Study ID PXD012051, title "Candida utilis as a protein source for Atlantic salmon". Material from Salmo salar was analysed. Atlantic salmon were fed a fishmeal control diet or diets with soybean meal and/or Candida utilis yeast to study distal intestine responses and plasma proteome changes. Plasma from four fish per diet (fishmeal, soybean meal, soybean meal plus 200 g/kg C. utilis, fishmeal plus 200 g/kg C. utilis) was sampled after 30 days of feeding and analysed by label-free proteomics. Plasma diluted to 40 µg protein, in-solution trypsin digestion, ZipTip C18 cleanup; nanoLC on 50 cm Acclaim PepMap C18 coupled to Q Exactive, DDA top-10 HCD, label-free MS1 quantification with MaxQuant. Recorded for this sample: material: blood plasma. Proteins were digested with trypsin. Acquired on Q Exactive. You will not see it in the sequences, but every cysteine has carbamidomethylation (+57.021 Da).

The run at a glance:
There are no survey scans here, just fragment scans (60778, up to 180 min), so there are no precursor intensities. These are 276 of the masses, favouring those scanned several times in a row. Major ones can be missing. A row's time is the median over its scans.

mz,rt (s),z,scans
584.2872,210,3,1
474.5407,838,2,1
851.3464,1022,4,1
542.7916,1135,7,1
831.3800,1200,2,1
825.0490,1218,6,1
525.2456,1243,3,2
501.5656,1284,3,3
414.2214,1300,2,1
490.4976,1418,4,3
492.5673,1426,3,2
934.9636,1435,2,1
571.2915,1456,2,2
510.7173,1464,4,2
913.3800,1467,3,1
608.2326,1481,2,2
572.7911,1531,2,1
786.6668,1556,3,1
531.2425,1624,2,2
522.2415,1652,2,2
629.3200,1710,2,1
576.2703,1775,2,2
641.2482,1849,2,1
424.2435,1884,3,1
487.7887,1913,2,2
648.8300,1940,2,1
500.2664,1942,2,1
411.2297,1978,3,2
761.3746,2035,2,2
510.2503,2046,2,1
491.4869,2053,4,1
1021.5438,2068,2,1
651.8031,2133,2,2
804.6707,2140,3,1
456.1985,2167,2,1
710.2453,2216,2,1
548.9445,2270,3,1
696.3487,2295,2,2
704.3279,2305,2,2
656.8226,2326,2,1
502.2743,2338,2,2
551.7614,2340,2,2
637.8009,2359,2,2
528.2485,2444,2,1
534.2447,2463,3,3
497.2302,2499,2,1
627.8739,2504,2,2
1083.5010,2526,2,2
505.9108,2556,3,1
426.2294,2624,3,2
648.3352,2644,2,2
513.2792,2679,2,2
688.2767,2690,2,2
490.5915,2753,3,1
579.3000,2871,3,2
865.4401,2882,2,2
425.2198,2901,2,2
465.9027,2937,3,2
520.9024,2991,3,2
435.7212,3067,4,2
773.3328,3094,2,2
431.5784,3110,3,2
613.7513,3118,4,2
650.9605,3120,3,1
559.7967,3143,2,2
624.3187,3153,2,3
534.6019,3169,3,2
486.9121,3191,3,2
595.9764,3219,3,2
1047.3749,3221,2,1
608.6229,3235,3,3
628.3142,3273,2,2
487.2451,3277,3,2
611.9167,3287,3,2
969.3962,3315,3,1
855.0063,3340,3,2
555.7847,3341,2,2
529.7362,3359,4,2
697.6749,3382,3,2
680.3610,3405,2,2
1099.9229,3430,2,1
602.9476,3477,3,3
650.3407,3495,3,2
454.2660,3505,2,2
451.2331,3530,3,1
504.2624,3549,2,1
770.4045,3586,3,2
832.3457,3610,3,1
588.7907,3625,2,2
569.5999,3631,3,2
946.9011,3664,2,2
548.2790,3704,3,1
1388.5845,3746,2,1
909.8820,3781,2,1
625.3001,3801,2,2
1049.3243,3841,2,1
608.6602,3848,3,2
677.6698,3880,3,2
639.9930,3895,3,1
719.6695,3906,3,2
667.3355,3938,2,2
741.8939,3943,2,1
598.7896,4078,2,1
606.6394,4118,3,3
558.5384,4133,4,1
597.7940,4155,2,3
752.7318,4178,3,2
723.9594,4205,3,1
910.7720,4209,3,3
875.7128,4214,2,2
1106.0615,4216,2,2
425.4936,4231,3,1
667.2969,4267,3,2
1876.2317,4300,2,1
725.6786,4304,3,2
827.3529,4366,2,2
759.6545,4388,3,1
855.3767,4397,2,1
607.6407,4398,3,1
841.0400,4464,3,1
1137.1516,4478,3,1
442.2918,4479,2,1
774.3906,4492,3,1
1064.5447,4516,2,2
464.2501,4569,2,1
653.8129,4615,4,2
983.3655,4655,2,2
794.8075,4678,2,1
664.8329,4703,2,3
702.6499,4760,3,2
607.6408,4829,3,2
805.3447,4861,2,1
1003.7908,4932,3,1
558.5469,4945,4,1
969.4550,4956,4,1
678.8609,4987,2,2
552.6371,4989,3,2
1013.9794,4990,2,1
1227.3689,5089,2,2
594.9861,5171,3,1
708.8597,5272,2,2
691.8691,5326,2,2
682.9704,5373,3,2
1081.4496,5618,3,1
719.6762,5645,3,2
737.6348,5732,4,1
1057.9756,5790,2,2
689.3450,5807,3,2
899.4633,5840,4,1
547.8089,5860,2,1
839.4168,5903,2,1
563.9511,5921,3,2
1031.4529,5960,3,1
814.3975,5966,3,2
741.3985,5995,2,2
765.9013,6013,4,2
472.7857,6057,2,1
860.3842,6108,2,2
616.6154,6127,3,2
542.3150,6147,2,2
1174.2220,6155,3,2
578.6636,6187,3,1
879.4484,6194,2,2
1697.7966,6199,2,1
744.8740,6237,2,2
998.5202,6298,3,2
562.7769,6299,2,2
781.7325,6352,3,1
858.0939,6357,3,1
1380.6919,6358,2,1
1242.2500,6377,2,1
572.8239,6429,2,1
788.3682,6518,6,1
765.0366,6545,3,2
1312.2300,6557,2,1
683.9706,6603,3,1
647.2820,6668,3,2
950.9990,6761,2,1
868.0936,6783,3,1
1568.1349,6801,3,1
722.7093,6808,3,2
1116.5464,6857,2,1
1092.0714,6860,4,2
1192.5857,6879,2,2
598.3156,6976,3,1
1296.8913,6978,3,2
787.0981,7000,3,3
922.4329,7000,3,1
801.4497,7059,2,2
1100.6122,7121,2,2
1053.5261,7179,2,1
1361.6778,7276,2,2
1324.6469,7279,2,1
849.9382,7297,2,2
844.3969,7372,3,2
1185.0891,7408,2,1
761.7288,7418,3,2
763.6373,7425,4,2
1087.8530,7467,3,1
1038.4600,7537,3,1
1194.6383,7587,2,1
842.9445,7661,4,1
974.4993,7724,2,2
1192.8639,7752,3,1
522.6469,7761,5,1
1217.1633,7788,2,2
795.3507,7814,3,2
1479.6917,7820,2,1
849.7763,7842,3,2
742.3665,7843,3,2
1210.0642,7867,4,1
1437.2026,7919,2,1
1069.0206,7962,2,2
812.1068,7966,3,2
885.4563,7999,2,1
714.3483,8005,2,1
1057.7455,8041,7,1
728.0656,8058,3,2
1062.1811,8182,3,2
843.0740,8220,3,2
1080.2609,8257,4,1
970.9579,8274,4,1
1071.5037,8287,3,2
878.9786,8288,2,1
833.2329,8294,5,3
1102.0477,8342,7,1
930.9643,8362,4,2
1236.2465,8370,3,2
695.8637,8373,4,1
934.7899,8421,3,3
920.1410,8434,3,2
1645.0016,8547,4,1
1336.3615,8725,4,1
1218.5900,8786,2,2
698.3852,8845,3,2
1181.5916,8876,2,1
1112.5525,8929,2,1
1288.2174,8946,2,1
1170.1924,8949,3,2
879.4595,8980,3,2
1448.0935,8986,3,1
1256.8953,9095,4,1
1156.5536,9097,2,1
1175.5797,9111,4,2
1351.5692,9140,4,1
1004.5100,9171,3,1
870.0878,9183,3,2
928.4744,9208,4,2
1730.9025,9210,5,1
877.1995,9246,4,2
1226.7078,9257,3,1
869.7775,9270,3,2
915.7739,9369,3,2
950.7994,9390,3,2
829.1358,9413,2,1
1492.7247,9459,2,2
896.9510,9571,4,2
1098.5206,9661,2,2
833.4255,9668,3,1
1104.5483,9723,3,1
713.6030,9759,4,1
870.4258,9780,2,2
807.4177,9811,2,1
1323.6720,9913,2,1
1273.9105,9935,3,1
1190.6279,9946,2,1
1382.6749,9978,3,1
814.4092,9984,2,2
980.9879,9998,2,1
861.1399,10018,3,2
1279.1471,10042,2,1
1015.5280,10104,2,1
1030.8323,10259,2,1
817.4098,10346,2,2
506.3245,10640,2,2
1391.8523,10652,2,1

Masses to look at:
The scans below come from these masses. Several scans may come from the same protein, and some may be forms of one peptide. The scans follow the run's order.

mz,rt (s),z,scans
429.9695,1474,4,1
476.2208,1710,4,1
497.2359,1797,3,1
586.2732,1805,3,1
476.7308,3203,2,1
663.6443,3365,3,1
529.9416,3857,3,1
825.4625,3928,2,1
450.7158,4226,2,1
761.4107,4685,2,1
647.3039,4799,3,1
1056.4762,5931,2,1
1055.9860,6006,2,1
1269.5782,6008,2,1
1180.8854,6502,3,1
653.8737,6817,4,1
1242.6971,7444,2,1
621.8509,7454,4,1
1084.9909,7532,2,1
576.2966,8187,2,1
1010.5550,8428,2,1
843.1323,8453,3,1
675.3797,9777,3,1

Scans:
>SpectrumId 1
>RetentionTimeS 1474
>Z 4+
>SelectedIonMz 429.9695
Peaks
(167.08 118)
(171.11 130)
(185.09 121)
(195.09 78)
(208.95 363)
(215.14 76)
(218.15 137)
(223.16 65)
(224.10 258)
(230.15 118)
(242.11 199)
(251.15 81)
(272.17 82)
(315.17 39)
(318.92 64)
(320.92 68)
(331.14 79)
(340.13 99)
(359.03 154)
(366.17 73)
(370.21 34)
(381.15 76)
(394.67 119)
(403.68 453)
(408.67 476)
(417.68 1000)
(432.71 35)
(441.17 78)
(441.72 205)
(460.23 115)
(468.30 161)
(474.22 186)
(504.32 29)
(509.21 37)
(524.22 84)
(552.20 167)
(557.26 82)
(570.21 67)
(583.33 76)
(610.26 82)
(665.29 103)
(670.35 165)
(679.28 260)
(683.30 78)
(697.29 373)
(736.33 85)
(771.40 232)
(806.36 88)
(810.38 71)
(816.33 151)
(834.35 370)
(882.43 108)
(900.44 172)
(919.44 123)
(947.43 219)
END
Assignments: 218.15 = y2 | 468.30 = y4 | 583.33 = y5 | 670.35 = y6 | 771.40 = y7 | 900.44 = y8 | 882.43 = y8-18 | 441.72 = y8-18(2+)
Assignment: VKSATCGLETSDHIAK
Reliability: 0.90
Alternatives: none found
From: Leucine-rich repeat-containing protein DDB_G0290503 isoform X1 (LOC106569441, A0ABM3CUI0)

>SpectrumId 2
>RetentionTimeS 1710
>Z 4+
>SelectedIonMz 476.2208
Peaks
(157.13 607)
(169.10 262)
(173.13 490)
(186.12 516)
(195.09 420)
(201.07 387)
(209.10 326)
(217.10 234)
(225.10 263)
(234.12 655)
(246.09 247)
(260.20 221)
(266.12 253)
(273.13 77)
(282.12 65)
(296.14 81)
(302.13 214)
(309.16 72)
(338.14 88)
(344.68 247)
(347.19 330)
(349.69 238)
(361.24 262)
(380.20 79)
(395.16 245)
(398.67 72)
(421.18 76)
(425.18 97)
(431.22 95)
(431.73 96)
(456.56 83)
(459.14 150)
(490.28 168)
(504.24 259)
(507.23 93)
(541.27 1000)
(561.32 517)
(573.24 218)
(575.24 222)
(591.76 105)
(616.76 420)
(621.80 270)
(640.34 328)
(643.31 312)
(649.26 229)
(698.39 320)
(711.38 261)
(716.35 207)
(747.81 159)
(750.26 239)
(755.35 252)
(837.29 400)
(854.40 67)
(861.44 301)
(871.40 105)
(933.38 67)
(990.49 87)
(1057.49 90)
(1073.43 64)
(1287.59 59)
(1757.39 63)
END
Assignments: 260.20 = y2 | 361.24 = y3 | 490.28 = y4 | 561.32 = y5 | 698.39 = y6 | 349.69 = y6(2+) | 861.44 = y7 | 431.22 = y7(2+) | 990.49 = y8 | 643.31 = y11(2+) | 755.35 = y13(2+) | 246.09 = b2 | 282.12 = int. SHG | 296.14 = int. HGT | 302.13 = int. AET | 338.14 = int. HAE | 425.18 = int. GTHE | 431.73 = y7(2+) M+1
Assignment: MNFSHGTHEYHAETIK
Reliability: 0.99
Alternatives: none found
From: Pyruvate kinase (pk, B5DGU1)

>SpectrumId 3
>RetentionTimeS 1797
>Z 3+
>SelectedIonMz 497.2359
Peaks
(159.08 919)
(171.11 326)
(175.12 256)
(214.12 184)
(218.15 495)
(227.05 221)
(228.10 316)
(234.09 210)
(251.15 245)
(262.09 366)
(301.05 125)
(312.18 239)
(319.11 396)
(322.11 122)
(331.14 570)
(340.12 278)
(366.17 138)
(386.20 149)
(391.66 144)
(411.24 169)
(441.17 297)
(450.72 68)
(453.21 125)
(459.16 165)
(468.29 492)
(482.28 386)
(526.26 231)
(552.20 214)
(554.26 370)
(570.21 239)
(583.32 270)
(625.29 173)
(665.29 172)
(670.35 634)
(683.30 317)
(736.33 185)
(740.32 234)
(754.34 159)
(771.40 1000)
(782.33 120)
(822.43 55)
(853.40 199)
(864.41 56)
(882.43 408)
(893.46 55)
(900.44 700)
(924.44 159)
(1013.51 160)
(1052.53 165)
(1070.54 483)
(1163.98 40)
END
Against scan 1, the neutral mass is about 227.16 Da lighter. The peaks in common include scan 1's y2, y4, y5, y6, y7 and y8.
Assignments: 218.15 = y2 | 468.29 = y4 | 583.32 = y5 | 670.35 = y6 | 771.40 = y7 | 386.20 = y7(2+) | 900.44 = y8 | 450.72 = y8(2+) | 1013.51 = y9 | 1070.54 = y10 | 159.08 = b2 | 882.43 = y8-18 | 1052.53 = y10-18 | 459.16 = b5-18 | 171.11 = int. GL | 234.09 = int. TC-28 | 251.15 = int. HI | 262.09 = int. TC | 319.11 = int. TCG | 322.11 = int. SDH-18 | 331.14 = int. CGL | 340.12 = int. SDH | 366.17 = int. DHI | 441.17 = int. TSDH | 453.21 = int. SDHI
Assignment: SATCGLETSDHIAK
Reliability: 0.99
Alternatives: none found
From: Leucine-rich repeat-containing protein DDB_G0290503 isoform X1 (LOC106569441, A0ABM3CUI0)

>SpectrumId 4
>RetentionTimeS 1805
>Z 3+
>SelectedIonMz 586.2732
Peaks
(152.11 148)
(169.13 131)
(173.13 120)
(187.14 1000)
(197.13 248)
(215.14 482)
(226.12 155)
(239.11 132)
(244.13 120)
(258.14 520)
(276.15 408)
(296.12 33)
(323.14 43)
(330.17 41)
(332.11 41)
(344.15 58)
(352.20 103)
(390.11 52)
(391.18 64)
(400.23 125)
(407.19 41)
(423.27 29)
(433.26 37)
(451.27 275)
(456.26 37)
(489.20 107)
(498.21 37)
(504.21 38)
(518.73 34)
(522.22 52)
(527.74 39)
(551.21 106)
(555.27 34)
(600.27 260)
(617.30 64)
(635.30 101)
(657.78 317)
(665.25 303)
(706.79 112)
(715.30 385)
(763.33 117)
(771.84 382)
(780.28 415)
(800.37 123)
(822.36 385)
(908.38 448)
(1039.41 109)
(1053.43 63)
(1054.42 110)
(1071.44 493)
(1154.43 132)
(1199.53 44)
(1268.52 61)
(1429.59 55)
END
Assignments: 276.15 = y2 | 391.18 = y3 | 551.21 = y4 | 665.25 = y5 | 780.28 = y6 | 908.38 = y7 | 1071.44 = y8 | 1199.53 = y9 | 600.27 = y9(2+) | 657.78 = y10(2+) | 1429.59 = y11 | 715.30 = y11(2+) | 771.84 = y12(2+) | 822.36 = y13(2+) | 215.14 = b2 | 258.14 = y2-18 | 1053.43 = y8-18 | 1054.42 = y8-17 | 706.79 = y11-17(2+) | 763.33 = y12-17(2+) | 197.13 = b2-18 | 187.14 = a2 | 244.13 = int. DK | 330.17 = int. TLD | 344.15 = int. LDD | 390.11 = int. DNC | 407.19 = int. DKY | 522.22 = int. DDKY
Assignment: LTLDDKYKDNCDEK
Reliability: 0.99
Alternatives: none found
From: Pyruvate kinase (pk, B5DGU1)

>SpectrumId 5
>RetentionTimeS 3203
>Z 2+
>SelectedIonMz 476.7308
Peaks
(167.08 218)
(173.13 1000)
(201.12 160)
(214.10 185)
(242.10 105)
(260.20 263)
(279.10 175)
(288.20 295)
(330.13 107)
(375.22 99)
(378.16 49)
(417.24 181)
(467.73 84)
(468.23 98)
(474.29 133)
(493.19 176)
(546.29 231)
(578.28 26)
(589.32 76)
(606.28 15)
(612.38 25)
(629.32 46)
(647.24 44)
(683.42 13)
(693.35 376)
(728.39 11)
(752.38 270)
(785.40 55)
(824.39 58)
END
Assignments: 288.20 = y2 | 417.24 = y3 | 546.29 = y4 | 693.35 = y5 | 824.39 = y6 | 242.10 = b2-18 | 647.24 = b5-18 | 467.73 = precursor-18(2+) | 468.23 = precursor-18(2+) M+1
Assignment: QMFEEIR
Reliability: 0.99
Alternatives: none found
From: Pyruvate kinase (pk, B5DGU1)

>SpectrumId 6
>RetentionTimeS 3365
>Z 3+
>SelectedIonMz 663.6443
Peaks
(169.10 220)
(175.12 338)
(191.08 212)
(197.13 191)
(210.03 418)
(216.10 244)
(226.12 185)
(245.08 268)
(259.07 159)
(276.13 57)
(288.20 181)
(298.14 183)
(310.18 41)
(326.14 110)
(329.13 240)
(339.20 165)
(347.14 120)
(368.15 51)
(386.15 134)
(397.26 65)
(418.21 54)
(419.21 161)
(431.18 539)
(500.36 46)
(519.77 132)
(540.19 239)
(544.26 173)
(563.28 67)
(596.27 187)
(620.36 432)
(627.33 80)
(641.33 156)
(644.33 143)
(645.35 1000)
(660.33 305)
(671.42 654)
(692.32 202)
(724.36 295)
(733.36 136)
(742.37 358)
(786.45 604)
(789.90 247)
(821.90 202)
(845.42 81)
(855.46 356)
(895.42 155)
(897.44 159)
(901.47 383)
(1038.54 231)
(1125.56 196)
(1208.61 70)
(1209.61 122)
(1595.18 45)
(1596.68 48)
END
Assignments: 175.12 = y1 | 288.20 = y2 | 500.36 = y4 | 671.42 = y6 | 786.45 = y7 | 901.47 = y8 | 1038.54 = y9 | 519.77 = y9(2+) | 1125.56 = y10 | 563.28 = y10(2+) | 821.90 = y14(2+) | 347.14 = b3 | 1208.61 = y11-64 | 692.32 = y12-17(2+) | 789.90 = y14-64(2+) | 329.13 = b3-18 | 191.08 = a2
Assignment: MSQLEQM[+15.9949]SHDN[+0.9840]GNLVLR
Reliability: 0.99
Alternatives: none found
From: Leucine-rich repeat-containing protein DDB_G0290503 isoform X1 (LOC106569441, A0ABM3CUI0)

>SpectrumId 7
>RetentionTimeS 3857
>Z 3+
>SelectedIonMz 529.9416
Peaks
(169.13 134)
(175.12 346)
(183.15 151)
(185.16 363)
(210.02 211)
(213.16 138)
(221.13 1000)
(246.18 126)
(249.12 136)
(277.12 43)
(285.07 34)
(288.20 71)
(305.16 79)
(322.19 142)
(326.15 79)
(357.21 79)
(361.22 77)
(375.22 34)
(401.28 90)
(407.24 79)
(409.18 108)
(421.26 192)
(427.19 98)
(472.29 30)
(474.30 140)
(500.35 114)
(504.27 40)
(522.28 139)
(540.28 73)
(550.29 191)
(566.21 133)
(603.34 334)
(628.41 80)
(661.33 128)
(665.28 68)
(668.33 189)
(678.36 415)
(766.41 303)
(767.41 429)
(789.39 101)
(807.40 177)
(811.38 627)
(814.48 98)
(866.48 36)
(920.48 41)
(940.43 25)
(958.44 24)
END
Assignments: 175.12 = y1 | 322.19 = y2 | 421.26 = y3 | 550.29 = y4 | 678.36 = y5 | 807.40 = y6 | 920.48 = y7 | 326.15 = b3 | 427.19 = b4 | 540.28 = b5 | 668.33 = b6 | 305.16 = y2-17 | 661.33 = y5-17 | 789.39 = y6-18 | 409.18 = b4-18
Assignment: TSHTIQLEQEVFR
Reliability: 0.99
Alternatives: none found
From: Leucine-rich repeat-containing protein DDB_G0290503 isoform X1 (LOC106569441, A0ABM3CUI0)

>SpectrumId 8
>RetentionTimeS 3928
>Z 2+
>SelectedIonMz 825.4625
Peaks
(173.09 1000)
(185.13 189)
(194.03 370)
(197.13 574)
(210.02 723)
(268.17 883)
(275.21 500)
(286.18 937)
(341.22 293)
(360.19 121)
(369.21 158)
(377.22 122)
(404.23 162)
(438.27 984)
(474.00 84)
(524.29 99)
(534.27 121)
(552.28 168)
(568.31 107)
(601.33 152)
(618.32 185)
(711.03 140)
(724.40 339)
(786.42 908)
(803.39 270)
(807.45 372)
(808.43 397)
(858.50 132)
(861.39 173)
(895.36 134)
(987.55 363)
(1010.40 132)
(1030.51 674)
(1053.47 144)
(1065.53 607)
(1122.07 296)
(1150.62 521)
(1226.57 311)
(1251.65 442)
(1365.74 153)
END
Assignments: 275.21 = y2 | 858.50 = y7 | 987.55 = y8 | 1150.62 = y9 | 1251.65 = y10 | 286.18 = b3 | 197.13 = b2-18 | 268.17 = b3-18
Assignment: ITALTYEVNELQKK
Reliability: 0.90
Alternatives: none found
From: Leucine-rich repeat-containing protein DDB_G0290503 isoform X1 (LOC106569441, A0ABM3CUI0)

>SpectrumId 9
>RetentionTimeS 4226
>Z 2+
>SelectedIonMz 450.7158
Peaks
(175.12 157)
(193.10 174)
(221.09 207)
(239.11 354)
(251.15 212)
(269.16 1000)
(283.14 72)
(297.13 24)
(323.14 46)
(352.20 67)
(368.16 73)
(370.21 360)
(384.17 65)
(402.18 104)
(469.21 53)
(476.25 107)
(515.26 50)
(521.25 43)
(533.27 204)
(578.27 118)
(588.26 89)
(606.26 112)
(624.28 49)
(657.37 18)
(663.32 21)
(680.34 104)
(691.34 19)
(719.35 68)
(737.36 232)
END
Assignments: 269.16 = y2 | 370.21 = y3 | 533.27 = y4 | 680.34 = y5 | 737.36 = y6 | 221.09 = b2 | 368.16 = b3 | 251.15 = y2-18 | 352.20 = y3-18 | 515.26 = y4-18 | 719.35 = y6-18 | 193.10 = a2 | 239.11 = int. TH | 384.17 = int. YTH-18 | 402.18 = int. YTH | 469.21 = int. GFYT
Assignment: YGFYTHL
Reliability: 0.99
Alternatives: none found
From: Prothrombin (LOC106561958, A0A1S3KUC3)

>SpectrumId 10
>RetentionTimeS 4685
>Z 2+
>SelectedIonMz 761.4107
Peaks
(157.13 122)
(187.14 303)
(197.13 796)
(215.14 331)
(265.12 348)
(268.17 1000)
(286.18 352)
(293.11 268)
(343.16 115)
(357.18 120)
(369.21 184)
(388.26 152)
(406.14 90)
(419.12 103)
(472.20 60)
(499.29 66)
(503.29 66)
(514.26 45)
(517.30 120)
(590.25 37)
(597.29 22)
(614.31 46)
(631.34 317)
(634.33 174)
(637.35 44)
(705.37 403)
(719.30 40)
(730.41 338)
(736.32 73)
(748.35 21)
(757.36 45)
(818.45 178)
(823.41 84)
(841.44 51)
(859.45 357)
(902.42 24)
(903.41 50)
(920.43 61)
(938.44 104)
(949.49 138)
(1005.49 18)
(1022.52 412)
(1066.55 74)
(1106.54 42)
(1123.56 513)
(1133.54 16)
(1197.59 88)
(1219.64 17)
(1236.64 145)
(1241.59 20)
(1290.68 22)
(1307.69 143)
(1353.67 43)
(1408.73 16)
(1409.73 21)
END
Against scan 8, the neutral mass is about 128.10 Da lighter. The peaks in common include that scan's b3. Moved by the same mass: that scan's y7 to 730.41 (y6 here), y8 to 859.45 (y7 here), y9 to 1022.52 (y8 here), y10 to 1123.56 (y9 here).
Assignments: 388.26 = y3 | 517.30 = y4 | 631.34 = y5 | 730.41 = y6 | 859.45 = y7 | 1022.52 = y8 | 1123.56 = y9 | 1236.64 = y10 | 1307.69 = y11 | 1408.73 = y12 | 215.14 = b2 | 286.18 = b3 | 499.29 = y4-18 | 614.31 = y5-17 | 841.44 = y7-18 | 1005.49 = y8-17 | 1106.54 = y9-17 | 197.13 = b2-18 | 268.17 = b3-18 | 187.14 = a2 | 265.12 = int. TY | 293.11 = int. YE | 343.16 = int. EVN | 357.18 = int. NEL | 472.20 = int. EVNE | 1409.73 = y12 M+1
Assignment: ITALTYEVNELQK
Reliability: 0.99
Alternatives: none found
From: Leucine-rich repeat-containing protein DDB_G0290503 isoform X1 (LOC106569441, A0ABM3CUI0)

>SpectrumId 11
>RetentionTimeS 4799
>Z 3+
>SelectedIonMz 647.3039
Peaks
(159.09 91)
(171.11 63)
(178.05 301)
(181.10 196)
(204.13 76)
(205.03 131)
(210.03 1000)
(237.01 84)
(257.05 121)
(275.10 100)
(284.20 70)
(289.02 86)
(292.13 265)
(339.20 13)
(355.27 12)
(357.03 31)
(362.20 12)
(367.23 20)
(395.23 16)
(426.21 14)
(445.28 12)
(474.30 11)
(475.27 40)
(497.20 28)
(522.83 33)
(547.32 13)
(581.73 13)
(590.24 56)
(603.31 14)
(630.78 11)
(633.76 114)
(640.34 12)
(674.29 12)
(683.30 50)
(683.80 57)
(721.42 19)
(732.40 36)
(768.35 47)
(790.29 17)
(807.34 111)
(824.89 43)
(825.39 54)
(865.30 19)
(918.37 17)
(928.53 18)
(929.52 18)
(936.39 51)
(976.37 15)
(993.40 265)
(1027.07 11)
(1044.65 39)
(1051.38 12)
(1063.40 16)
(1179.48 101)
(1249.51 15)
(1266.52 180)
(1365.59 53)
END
Assignments: 204.13 = y2 | 475.27 = y4 | 807.34 = y7 | 936.39 = y8 | 993.40 = y9 | 497.20 = y9(2+) | 1179.48 = y10 | 1266.52 = y11 | 633.76 = y11(2+) | 1365.59 = y12 | 683.30 = y12(2+) | 768.35 = y14(2+) | 824.89 = y15(2+) | 292.13 = b2 | 918.37 = y8-18 | 976.37 = y9-17 | 581.73 = y10-17(2+) | 674.29 = y12-18(2+) | 275.10 = b2-17 | 171.11 = int. IG | 284.20 = int. IGI | 159.09 = W immonium | 683.80 = y12(2+) M+1 | 825.39 = y15(2+) M+1
Assignment: YQIGIVSWGEGCDRDGK
Reliability: 0.99
Alternatives: none found
From: Prothrombin (LOC106561958, A0A1S3KUC3)

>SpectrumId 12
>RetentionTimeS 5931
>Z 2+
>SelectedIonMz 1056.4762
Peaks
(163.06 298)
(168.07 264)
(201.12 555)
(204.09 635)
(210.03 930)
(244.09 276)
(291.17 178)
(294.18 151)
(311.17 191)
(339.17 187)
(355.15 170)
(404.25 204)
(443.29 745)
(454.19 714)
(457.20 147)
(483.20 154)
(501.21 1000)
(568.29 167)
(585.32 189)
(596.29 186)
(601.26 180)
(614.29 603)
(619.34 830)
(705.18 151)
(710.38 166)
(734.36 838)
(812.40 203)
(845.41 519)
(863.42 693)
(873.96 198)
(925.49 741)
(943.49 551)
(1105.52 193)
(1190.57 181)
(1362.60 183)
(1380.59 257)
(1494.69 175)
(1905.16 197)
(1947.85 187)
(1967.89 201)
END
Assignments: 291.17 = y3 | 404.25 = y4 | 619.34 = y7 | 734.36 = y8 | 863.42 = y9 | 1105.52 = y11 | 1380.59 = y13 | 845.41 = y9-18 | 1362.60 = y13-18 | 339.17 = b4-18 | 454.19 = b5-18 | 601.26 = b6-18 | 1947.85 = b19-18 | 201.12 = a2 | 244.09 = int. GAD
Assignment: EVGADFLDCEIEN[+0.9840]GGTLGSK
Reliability: 0.90
Alternatives: none found
From: Pyruvate kinase (pk, B5DGU1)

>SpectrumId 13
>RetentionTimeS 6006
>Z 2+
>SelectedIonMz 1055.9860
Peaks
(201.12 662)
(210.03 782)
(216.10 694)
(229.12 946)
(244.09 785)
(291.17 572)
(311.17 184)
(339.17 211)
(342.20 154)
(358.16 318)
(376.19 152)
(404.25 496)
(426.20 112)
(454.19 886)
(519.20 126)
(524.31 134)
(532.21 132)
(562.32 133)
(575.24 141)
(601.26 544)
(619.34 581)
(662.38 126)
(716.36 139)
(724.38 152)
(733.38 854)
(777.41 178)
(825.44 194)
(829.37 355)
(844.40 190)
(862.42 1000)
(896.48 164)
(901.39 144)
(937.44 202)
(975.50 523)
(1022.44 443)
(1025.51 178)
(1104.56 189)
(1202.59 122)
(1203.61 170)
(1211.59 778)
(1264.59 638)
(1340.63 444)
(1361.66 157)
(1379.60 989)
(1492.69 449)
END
Compared with scan 12, this peptide measures about 0.98 Da lighter. Recurring here: scan 12's y3, y4 and y7. Shifted by that mass: that scan's y8 to 733.38, y9 to 862.42, y11 to 1104.56, y13 to 1379.60.
Assignments: 291.17 = y3 | 404.25 = y4 | 562.32 = y6 | 619.34 = y7 | 733.38 = y8 | 862.42 = y9 | 975.50 = y10 | 1104.56 = y11 | 1264.59 = y12 | 1379.60 = y13 | 1492.69 = y14 | 229.12 = b2 | 716.36 = y8-17 | 339.17 = b4-18 | 454.19 = b5-18 | 601.26 = b6-18 | 829.37 = b8-18 | 201.12 = a2 | 216.10 = int. GGT | 244.09 = int. EN | 376.19 = int. DFL | 532.21 = int. CEIE
Assignment: EVGADFLDCEIENGGTLGSK
Reliability: 0.99
Alternatives: none found
From: Pyruvate kinase (pk, B5DGU1)

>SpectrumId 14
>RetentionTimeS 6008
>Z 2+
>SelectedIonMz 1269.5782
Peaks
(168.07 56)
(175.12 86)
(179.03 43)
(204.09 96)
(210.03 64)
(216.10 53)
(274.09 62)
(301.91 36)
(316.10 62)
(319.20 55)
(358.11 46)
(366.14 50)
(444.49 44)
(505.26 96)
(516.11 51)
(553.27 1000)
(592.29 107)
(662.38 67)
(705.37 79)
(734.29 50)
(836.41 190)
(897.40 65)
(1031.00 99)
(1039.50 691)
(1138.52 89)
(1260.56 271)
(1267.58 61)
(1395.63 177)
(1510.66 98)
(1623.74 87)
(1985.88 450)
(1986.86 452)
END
Assignments: 319.20 = y3 | 505.26 = y5 | 592.29 = y6 | 705.37 = y7 | 836.41 = y8 | 1395.63 = y13 | 1510.66 = y14 | 1623.74 = y15 | 1039.50 = y20(2+) | 1031.00 = y20-17(2+) | 897.40 = b10-17 | 1260.56 = precursor-17(2+)
Assignment: AEGSDVANAVLDGNDCIMLSGETAK selected as M+1
Reliability: 0.85
Alternatives: anything else 0.15
From: Pyruvate kinase (pk, B5DGU1)

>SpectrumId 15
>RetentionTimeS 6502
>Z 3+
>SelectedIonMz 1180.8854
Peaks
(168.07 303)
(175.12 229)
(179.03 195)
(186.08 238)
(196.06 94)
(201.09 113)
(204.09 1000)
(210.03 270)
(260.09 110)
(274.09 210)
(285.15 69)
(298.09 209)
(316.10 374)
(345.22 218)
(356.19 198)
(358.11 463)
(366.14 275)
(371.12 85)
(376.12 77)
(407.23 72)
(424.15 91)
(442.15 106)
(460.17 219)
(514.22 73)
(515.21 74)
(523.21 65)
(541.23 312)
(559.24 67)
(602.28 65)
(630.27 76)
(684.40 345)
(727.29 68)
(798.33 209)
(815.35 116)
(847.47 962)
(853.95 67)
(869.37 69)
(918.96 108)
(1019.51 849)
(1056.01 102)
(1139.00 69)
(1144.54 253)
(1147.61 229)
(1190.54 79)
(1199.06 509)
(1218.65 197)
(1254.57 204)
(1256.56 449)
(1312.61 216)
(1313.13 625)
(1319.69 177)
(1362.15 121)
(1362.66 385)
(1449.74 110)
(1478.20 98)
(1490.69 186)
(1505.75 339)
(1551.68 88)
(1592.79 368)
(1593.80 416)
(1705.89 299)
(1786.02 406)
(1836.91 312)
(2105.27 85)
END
Assignments: 175.12 = y1 | 345.22 = y3 | 684.40 = y6 | 847.47 = y7 | 1019.51 = y9 | 1147.61 = y10 | 1218.65 = y11 | 1319.69 = y12 | 1505.75 = y14 | 1592.79 = y15 | 1705.89 = y16 | 1836.91 = y17 | 918.96 = y17(2+) | 1199.06 = y22(2+) | 1256.56 = y23(2+) | 1313.13 = y24(2+) | 1362.66 = y25(2+) | 1490.69 = y28(2+) | 201.09 = b2 | 460.17 = b5 | 559.24 = b6 | 630.27 = b7 | 815.35 = b9 | 1190.54 = y22-17(2+) | 442.15 = b5-18 | 541.23 = b6-18 | 727.29 = b8-17 | 798.33 = b9-17 | 602.28 = a7 | 260.09 = int. GSD | 285.15 = int. VAN | 356.19 = int. VANA | 1593.80 = y15 M+1
Assignment: AEGSDVANAVLDGN[+0.9840]DCIMLSGETAKGDYPLEAVR selected as M+2
Reliability: 0.90
Alternatives: none found
From: Pyruvate kinase (pk, B5DGU1)

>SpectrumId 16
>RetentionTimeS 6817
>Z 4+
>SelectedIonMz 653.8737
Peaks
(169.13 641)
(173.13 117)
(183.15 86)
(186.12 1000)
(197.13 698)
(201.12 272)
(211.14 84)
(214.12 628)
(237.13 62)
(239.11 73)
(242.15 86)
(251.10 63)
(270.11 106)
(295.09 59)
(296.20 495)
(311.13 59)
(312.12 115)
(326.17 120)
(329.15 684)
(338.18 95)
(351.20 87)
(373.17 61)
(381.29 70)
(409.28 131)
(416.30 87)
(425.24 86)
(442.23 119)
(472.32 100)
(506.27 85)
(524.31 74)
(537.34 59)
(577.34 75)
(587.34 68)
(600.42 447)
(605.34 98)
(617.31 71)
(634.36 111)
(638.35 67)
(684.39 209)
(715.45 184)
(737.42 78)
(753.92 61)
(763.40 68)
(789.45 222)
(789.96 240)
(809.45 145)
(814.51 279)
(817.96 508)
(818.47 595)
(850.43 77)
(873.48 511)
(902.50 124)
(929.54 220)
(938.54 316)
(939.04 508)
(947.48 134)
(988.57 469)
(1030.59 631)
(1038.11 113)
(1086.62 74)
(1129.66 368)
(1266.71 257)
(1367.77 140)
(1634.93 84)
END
Assignments: 416.30 = y3 | 600.42 = y5 | 715.45 = y6 | 814.51 = y7 | 929.54 = y8 | 1030.59 = y9 | 1129.66 = y10 | 1266.71 = y11 | 1367.77 = y12 | 684.39 = y12(2+) | 789.45 = y14(2+) | 1634.93 = y15 | 817.96 = y15(2+) | 938.54 = y17(2+) | 214.12 = b2 | 329.15 = b3 | 442.23 = b4 | 638.35 = b6 | 737.42 = b7 | 809.45 = y15-17(2+) | 873.48 = y16-17(2+) | 311.13 = b3-18 | 312.12 = b3-17 | 186.12 = a2 | 169.13 = int. PV-28 | 173.13 = int. VT-28 | 183.15 = int. LP-28 | 197.13 = int. PV | 201.12 = int. VT | 211.14 = int. LP | 237.13 = int. HV | 239.11 = int. TH | 242.15 = int. LQ | 296.20 = int. PVV | 326.17 = int. DLP | 338.18 = int. THV | 409.28 = int. LPVV | 537.34 = int. PVVLQ | 789.96 = y14(2+) M+1 | 818.47 = y15(2+) M+1 | 939.04 = y17(2+) M+1
Assignment: NVDLPVVLQGPITHVTDVDAILRK
Reliability: 0.99
Alternatives: none found
From: Leucine-rich repeat-containing protein DDB_G0290503 isoform X1 (LOC106569441, A0ABM3CUI0)

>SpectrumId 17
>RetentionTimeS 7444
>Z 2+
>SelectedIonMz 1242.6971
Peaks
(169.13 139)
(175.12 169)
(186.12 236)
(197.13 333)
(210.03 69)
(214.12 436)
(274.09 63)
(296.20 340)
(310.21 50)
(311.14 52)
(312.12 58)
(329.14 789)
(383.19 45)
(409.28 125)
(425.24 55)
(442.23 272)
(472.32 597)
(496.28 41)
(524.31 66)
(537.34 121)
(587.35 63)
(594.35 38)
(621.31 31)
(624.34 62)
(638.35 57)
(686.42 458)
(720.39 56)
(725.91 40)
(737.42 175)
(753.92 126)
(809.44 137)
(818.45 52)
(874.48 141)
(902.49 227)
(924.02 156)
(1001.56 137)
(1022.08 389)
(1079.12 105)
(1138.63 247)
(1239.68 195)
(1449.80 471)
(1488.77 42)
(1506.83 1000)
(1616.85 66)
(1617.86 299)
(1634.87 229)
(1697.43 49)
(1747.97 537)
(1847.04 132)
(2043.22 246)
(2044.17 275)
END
Compared with scan 16, this peptide measures about 128.09 Da lighter. The peaks in common include that scan's b2, b3, b4, b6 and b7. Moved by the same mass: that scan's y5 to 472.32 (y4 here), y6 to 587.35 (y5 here), y7 to 686.42 (y6 here), y9 to 902.49 (y8 here), y10 to 1001.56 (y9 here).
Assignments: 175.12 = y1 | 472.32 = y4 | 587.35 = y5 | 686.42 = y6 | 902.49 = y8 | 1001.56 = y9 | 1138.63 = y10 | 1239.68 = y11 | 1449.80 = y13 | 1506.83 = y14 | 753.92 = y14(2+) | 1634.87 = y15 | 1747.97 = y16 | 874.48 = y16(2+) | 1847.04 = y17 | 924.02 = y17(2+) | 1022.08 = y19(2+) | 214.12 = b2 | 329.14 = b3 | 442.23 = b4 | 638.35 = b6 | 737.42 = b7 | 1617.86 = y15-17 | 809.44 = y15-17(2+) | 311.14 = b3-18 | 312.12 = b3-17 | 720.39 = b7-17 | 186.12 = a2 | 169.13 = int. PV-28 | 197.13 = int. PV | 296.20 = int. PVV | 310.21 = int. LPV | 409.28 = int. LPVV | 425.24 = int. VDLP | 537.34 = int. PVVLQ
Assignment: NVDLPVVLQGPITHVTDVDAILR
Reliability: 0.99
Alternatives: none found
From: Leucine-rich repeat-containing protein DDB_G0290503 isoform X1 (LOC106569441, A0ABM3CUI0)

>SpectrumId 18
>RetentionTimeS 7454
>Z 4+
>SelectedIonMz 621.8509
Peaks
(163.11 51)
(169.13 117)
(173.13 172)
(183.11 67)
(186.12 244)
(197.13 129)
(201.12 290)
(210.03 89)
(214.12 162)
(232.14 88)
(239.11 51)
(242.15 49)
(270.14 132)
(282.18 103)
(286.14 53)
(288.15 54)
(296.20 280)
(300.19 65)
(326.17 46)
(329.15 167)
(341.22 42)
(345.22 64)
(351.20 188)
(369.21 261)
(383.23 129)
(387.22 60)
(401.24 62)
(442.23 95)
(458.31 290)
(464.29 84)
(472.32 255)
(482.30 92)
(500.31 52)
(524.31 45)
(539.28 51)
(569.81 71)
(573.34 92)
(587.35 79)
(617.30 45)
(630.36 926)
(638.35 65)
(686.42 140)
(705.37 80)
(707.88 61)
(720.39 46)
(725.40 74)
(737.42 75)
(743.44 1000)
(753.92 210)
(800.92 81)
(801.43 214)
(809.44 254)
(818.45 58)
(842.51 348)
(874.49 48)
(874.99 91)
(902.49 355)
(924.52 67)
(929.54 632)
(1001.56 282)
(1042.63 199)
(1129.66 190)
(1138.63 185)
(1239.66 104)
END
Same neutral mass as scan 17, in a different charge state and at about the same time. The peaks in common include scan 17's y5, y6, y8, y9, y10, y11, y14(2+) and y16(2+).
Assignments: 472.32 = y4 | 587.35 = y5 | 686.42 = y6 | 902.49 = y8 | 1001.56 = y9 | 1138.63 = y10 | 569.81 = y10(2+) | 1239.66 = y11 | 725.40 = y13(2+) | 753.92 = y14(2+) | 874.49 = y16(2+) | 214.12 = b2 | 329.15 = b3 | 442.23 = b4 | 539.28 = b5 | 638.35 = b6 | 737.42 = b7 | 809.44 = y15-17(2+) | 720.39 = b7-17 | 186.12 = a2 | 286.14 = int. VDA | 296.20 = int. PVV | 326.17 = int. DLP | 341.22 = int. VLQ | 369.21 = int. GPIT | 874.99 = y16(2+) M+1
Assignment: NVDLPVVLQGPITHVTDVDAILR
Reliability: 0.99
Alternatives: none found
From: Leucine-rich repeat-containing protein DDB_G0290503 isoform X1 (LOC106569441, A0ABM3CUI0)
Probably co-isolated: ISLSVLGDILGR (2+), giving 201.12 = b2 | 232.14 = y2 | 345.22 = y3 | 401.24 = b4 | 458.31 = y4 | 500.31 = b5 | 630.36 = y6 | 743.44 = y7 | 842.51 = y8 | 929.54 = y9 | 1042.63 = y10 | 1129.66 = y11

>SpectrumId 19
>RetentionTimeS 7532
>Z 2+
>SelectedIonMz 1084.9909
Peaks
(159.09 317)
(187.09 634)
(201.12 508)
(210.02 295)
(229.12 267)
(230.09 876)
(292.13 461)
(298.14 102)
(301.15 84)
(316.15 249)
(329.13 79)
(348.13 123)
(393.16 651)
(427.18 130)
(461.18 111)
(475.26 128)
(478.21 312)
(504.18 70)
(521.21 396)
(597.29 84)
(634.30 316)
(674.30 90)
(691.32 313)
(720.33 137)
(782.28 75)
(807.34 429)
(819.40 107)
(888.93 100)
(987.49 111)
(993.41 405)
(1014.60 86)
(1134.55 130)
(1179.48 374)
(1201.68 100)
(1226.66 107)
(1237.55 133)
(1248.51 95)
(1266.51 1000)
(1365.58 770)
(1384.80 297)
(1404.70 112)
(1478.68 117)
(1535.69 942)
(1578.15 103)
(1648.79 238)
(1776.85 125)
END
Compared with scan 11, this peptide measures about 229.08 Da heavier. Shared peaks include scan 11's y4, y7, y9, y10, y11 and y12. Moved by the same mass: scan 11's b2 to 521.21 (b3 here).
Assignments: 475.26 = y4 | 807.34 = y7 | 993.41 = y9 | 1179.48 = y10 | 1266.51 = y11 | 1365.58 = y12 | 1478.68 = y13 | 1535.69 = y14 | 1648.79 = y15 | 888.93 = y16(2+) | 230.09 = b1 | 393.16 = b2 | 521.21 = b3 | 634.30 = b4 | 691.32 = b5 | 1248.51 = y11-18 | 292.13 = int. YQ | 159.09 = W immonium
Assignment: [+43.0058]-WYQIGIVSWGEGCDRDGK
Reliability: 0.80
Alternatives: anything else 0.20
From: Prothrombin (LOC106561958, A0A1S3KUC3), if the peptide is right

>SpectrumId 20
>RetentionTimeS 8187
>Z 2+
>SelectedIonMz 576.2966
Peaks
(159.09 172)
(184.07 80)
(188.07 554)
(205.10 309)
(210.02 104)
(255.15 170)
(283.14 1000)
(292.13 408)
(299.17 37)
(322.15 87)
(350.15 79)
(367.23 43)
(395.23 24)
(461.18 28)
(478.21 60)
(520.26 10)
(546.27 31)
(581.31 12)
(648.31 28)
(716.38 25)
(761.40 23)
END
Assignments: 205.10 = y1 | 292.13 = y2 | 350.15 = b2 | 478.21 = b3 | 648.31 = b5 | 761.40 = b6 | 461.18 = b3-17 | 322.15 = a2 | 299.17 = int. QIG | 159.09 = W immonium
Assignment: WYQIGIVSW
Reliability: 0.99
Alternatives: none found
From: Prothrombin (LOC106561958, A0A1S3KUC3)

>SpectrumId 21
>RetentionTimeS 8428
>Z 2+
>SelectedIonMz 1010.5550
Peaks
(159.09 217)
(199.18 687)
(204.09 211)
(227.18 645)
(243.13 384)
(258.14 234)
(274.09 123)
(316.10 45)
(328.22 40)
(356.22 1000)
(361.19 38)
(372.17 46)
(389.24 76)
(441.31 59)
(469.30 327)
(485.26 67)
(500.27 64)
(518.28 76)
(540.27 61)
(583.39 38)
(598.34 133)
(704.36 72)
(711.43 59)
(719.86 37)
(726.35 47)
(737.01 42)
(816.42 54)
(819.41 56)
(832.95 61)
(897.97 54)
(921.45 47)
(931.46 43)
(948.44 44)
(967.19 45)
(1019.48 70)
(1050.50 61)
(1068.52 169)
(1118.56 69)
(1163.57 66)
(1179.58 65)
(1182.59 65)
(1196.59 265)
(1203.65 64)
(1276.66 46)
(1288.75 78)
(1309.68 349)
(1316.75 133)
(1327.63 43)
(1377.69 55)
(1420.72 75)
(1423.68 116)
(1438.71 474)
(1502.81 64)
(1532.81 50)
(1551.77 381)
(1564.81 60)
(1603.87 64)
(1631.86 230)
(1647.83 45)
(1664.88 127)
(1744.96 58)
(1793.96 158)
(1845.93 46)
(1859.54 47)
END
Assignments: no ion series assigned
Assignment: none found

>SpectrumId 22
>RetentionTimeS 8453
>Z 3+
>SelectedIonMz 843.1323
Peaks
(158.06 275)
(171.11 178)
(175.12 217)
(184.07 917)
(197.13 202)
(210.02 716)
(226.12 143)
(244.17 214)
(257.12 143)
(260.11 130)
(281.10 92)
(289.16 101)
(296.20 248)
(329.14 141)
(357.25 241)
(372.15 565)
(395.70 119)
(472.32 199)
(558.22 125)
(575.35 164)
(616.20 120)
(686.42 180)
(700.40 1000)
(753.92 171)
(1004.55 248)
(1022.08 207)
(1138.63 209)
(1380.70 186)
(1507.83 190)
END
Assignments: 175.12 = y1 | 472.32 = y4 | 686.42 = y6 | 1138.63 = y10 | 753.92 = y14(2+) | 1022.08 = y19(2+) | 158.06 = b1 | 257.12 = b2 | 372.15 = b3 | 1004.55 = b9-17 | 296.20 = int. PVV
Assignment: [+43.0058]-NVDLPVVLQGPITHVTDVDAILR
Reliability: 0.40
Alternatives: anything else 0.60
From: Leucine-rich repeat-containing protein DDB_G0290503 isoform X1 (LOC106569441, A0ABM3CUI0), if the peptide is right

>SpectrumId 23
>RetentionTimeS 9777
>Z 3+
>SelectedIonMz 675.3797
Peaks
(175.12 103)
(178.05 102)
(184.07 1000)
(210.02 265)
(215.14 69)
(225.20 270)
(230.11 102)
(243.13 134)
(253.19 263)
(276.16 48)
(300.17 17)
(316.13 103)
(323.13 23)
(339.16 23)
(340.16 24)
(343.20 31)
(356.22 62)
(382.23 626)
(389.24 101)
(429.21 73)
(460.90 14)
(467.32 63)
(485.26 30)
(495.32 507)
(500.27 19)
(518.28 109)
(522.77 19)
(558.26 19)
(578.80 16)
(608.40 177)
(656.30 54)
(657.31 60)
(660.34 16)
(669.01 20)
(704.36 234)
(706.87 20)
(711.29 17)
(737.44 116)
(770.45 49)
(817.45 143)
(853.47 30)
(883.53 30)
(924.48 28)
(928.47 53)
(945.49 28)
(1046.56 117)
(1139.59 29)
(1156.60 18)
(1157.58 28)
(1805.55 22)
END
Assignments: 276.16 = y2 | 389.24 = y3 | 518.28 = y4 | 704.36 = y5 | 817.45 = y6 | 945.49 = y7 | 1046.56 = y8 | 253.19 = b2 | 382.23 = b3 | 495.32 = b4 | 608.40 = b5 | 737.44 = b6 | 500.27 = y4-18 | 928.47 = y7-17 | 1156.60 = y9-18 | 1157.58 = y9-17 | 578.80 = y9-18(2+) | 225.20 = a2 | 467.32 = a4 | 215.14 = int. LE-28 | 230.11 = int. QT | 243.13 = int. LE | 300.17 = int. IW | 316.13 = int. WE | 343.20 = int. LQT | 356.22 = int. LEI | 429.21 = int. IWE | 485.26 = int. EIIE | 558.26 = int. WELE
Assignment: [+26.0157]-ILEIIELQTQIWELEK
Reliability: 0.90
Alternatives: none found
From: Leucine-rich repeat-containing protein DDB_G0290503 isoform X1 (LOC106569441, A0ABM3CUI0)

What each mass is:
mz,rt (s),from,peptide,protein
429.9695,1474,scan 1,VKSATCGLETSDHIAK,Leucine-rich repeat-containing protein DDB_G0290503 isoform X1 (A0ABM3CUI0)
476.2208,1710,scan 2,MNFSHGTHEYHAETIK,Pyruvate kinase (B5DGU1)
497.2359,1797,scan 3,SATCGLETSDHIAK,Leucine-rich repeat-containing protein DDB_G0290503 isoform X1 (A0ABM3CUI0)
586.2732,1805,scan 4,LTLDDKYKDNCDEK,Pyruvate kinase (B5DGU1)
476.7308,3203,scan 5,QMFEEIR,Pyruvate kinase (B5DGU1)
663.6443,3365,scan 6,MSQLEQM[+15.9949]SHDN[+0.9840]GNLVLR,Leucine-rich repeat-containing protein DDB_G0290503 isoform X1 (A0ABM3CUI0)
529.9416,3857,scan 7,TSHTIQLEQEVFR,Leucine-rich repeat-containing protein DDB_G0290503 isoform X1 (A0ABM3CUI0)
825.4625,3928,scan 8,ITALTYEVNELQKK,Leucine-rich repeat-containing protein DDB_G0290503 isoform X1 (A0ABM3CUI0)
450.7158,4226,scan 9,YGFYTHL,Prothrombin (A0A1S3KUC3)
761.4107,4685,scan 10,ITALTYEVNELQK,Leucine-rich repeat-containing protein DDB_G0290503 isoform X1 (A0ABM3CUI0)
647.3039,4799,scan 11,YQIGIVSWGEGCDRDGK,Prothrombin (A0A1S3KUC3)
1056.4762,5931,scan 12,EVGADFLDCEIEN[+0.9840]GGTLGSK,Pyruvate kinase (B5DGU1)
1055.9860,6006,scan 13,EVGADFLDCEIENGGTLGSK,Pyruvate kinase (B5DGU1)
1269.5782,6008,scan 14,AEGSDVANAVLDGNDCIMLSGETAK selected as M+1,Pyruvate kinase (B5DGU1)
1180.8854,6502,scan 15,AEGSDVANAVLDGN[+0.9840]DCIMLSGETAKGDYPLEAVR selected as M+2,Pyruvate kinase (B5DGU1)
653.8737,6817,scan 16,NVDLPVVLQGPITHVTDVDAILRK,Leucine-rich repeat-containing protein DDB_G0290503 isoform X1 (A0ABM3CUI0)
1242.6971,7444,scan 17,NVDLPVVLQGPITHVTDVDAILR,Leucine-rich repeat-containing protein DDB_G0290503 isoform X1 (A0ABM3CUI0)
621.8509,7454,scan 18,NVDLPVVLQGPITHVTDVDAILR,Leucine-rich repeat-containing protein DDB_G0290503 isoform X1 (A0ABM3CUI0)
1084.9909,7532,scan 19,[+43.0058]-WYQIGIVSWGEGCDRDGK (uncertain),"Prothrombin (A0A1S3KUC3), if the peptide is right"
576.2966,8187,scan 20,WYQIGIVSW,Prothrombin (A0A1S3KUC3)
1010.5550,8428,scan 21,unlabelled,-
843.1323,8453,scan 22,[+43.0058]-NVDLPVVLQGPITHVTDVDAILR (only a guess),"Leucine-rich repeat-containing protein DDB_G0290503 isoform X1 (A0ABM3CUI0), if the peptide is right"
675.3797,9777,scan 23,[+26.0157]-ILEIIELQTQIWELEK,Leucine-rich repeat-containing protein DDB_G0290503 isoform X1 (A0ABM3CUI0)

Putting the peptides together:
- Scans 1, 3, 6, 7, 8, 10, 16, 17, 18 and 23: 9 peptides of Leucine-rich repeat-containing protein DDB_G0290503 isoform X1 (LOC106569441, A0ABM3CUI0). These scans cover residues 43-66, 103-115, 125-140, 149-179 and 220-235 of its 2322 residues. Scan 22 may belong here too.
- Scans 2, 4, 5, 12, 13, 14 and 15: 6 peptides of Pyruvate kinase (pk, B5DGU1). These scans cover residues 73-88, 141-154, 186-205, 342-375 and 392-398 of its 530 residues.
- Scans 9, 11 and 20: 3 peptides of Prothrombin (LOC106561958, A0A1S3KUC3). These scans cover residues 578-602 of its 622 residues. Scan 19 may belong here too.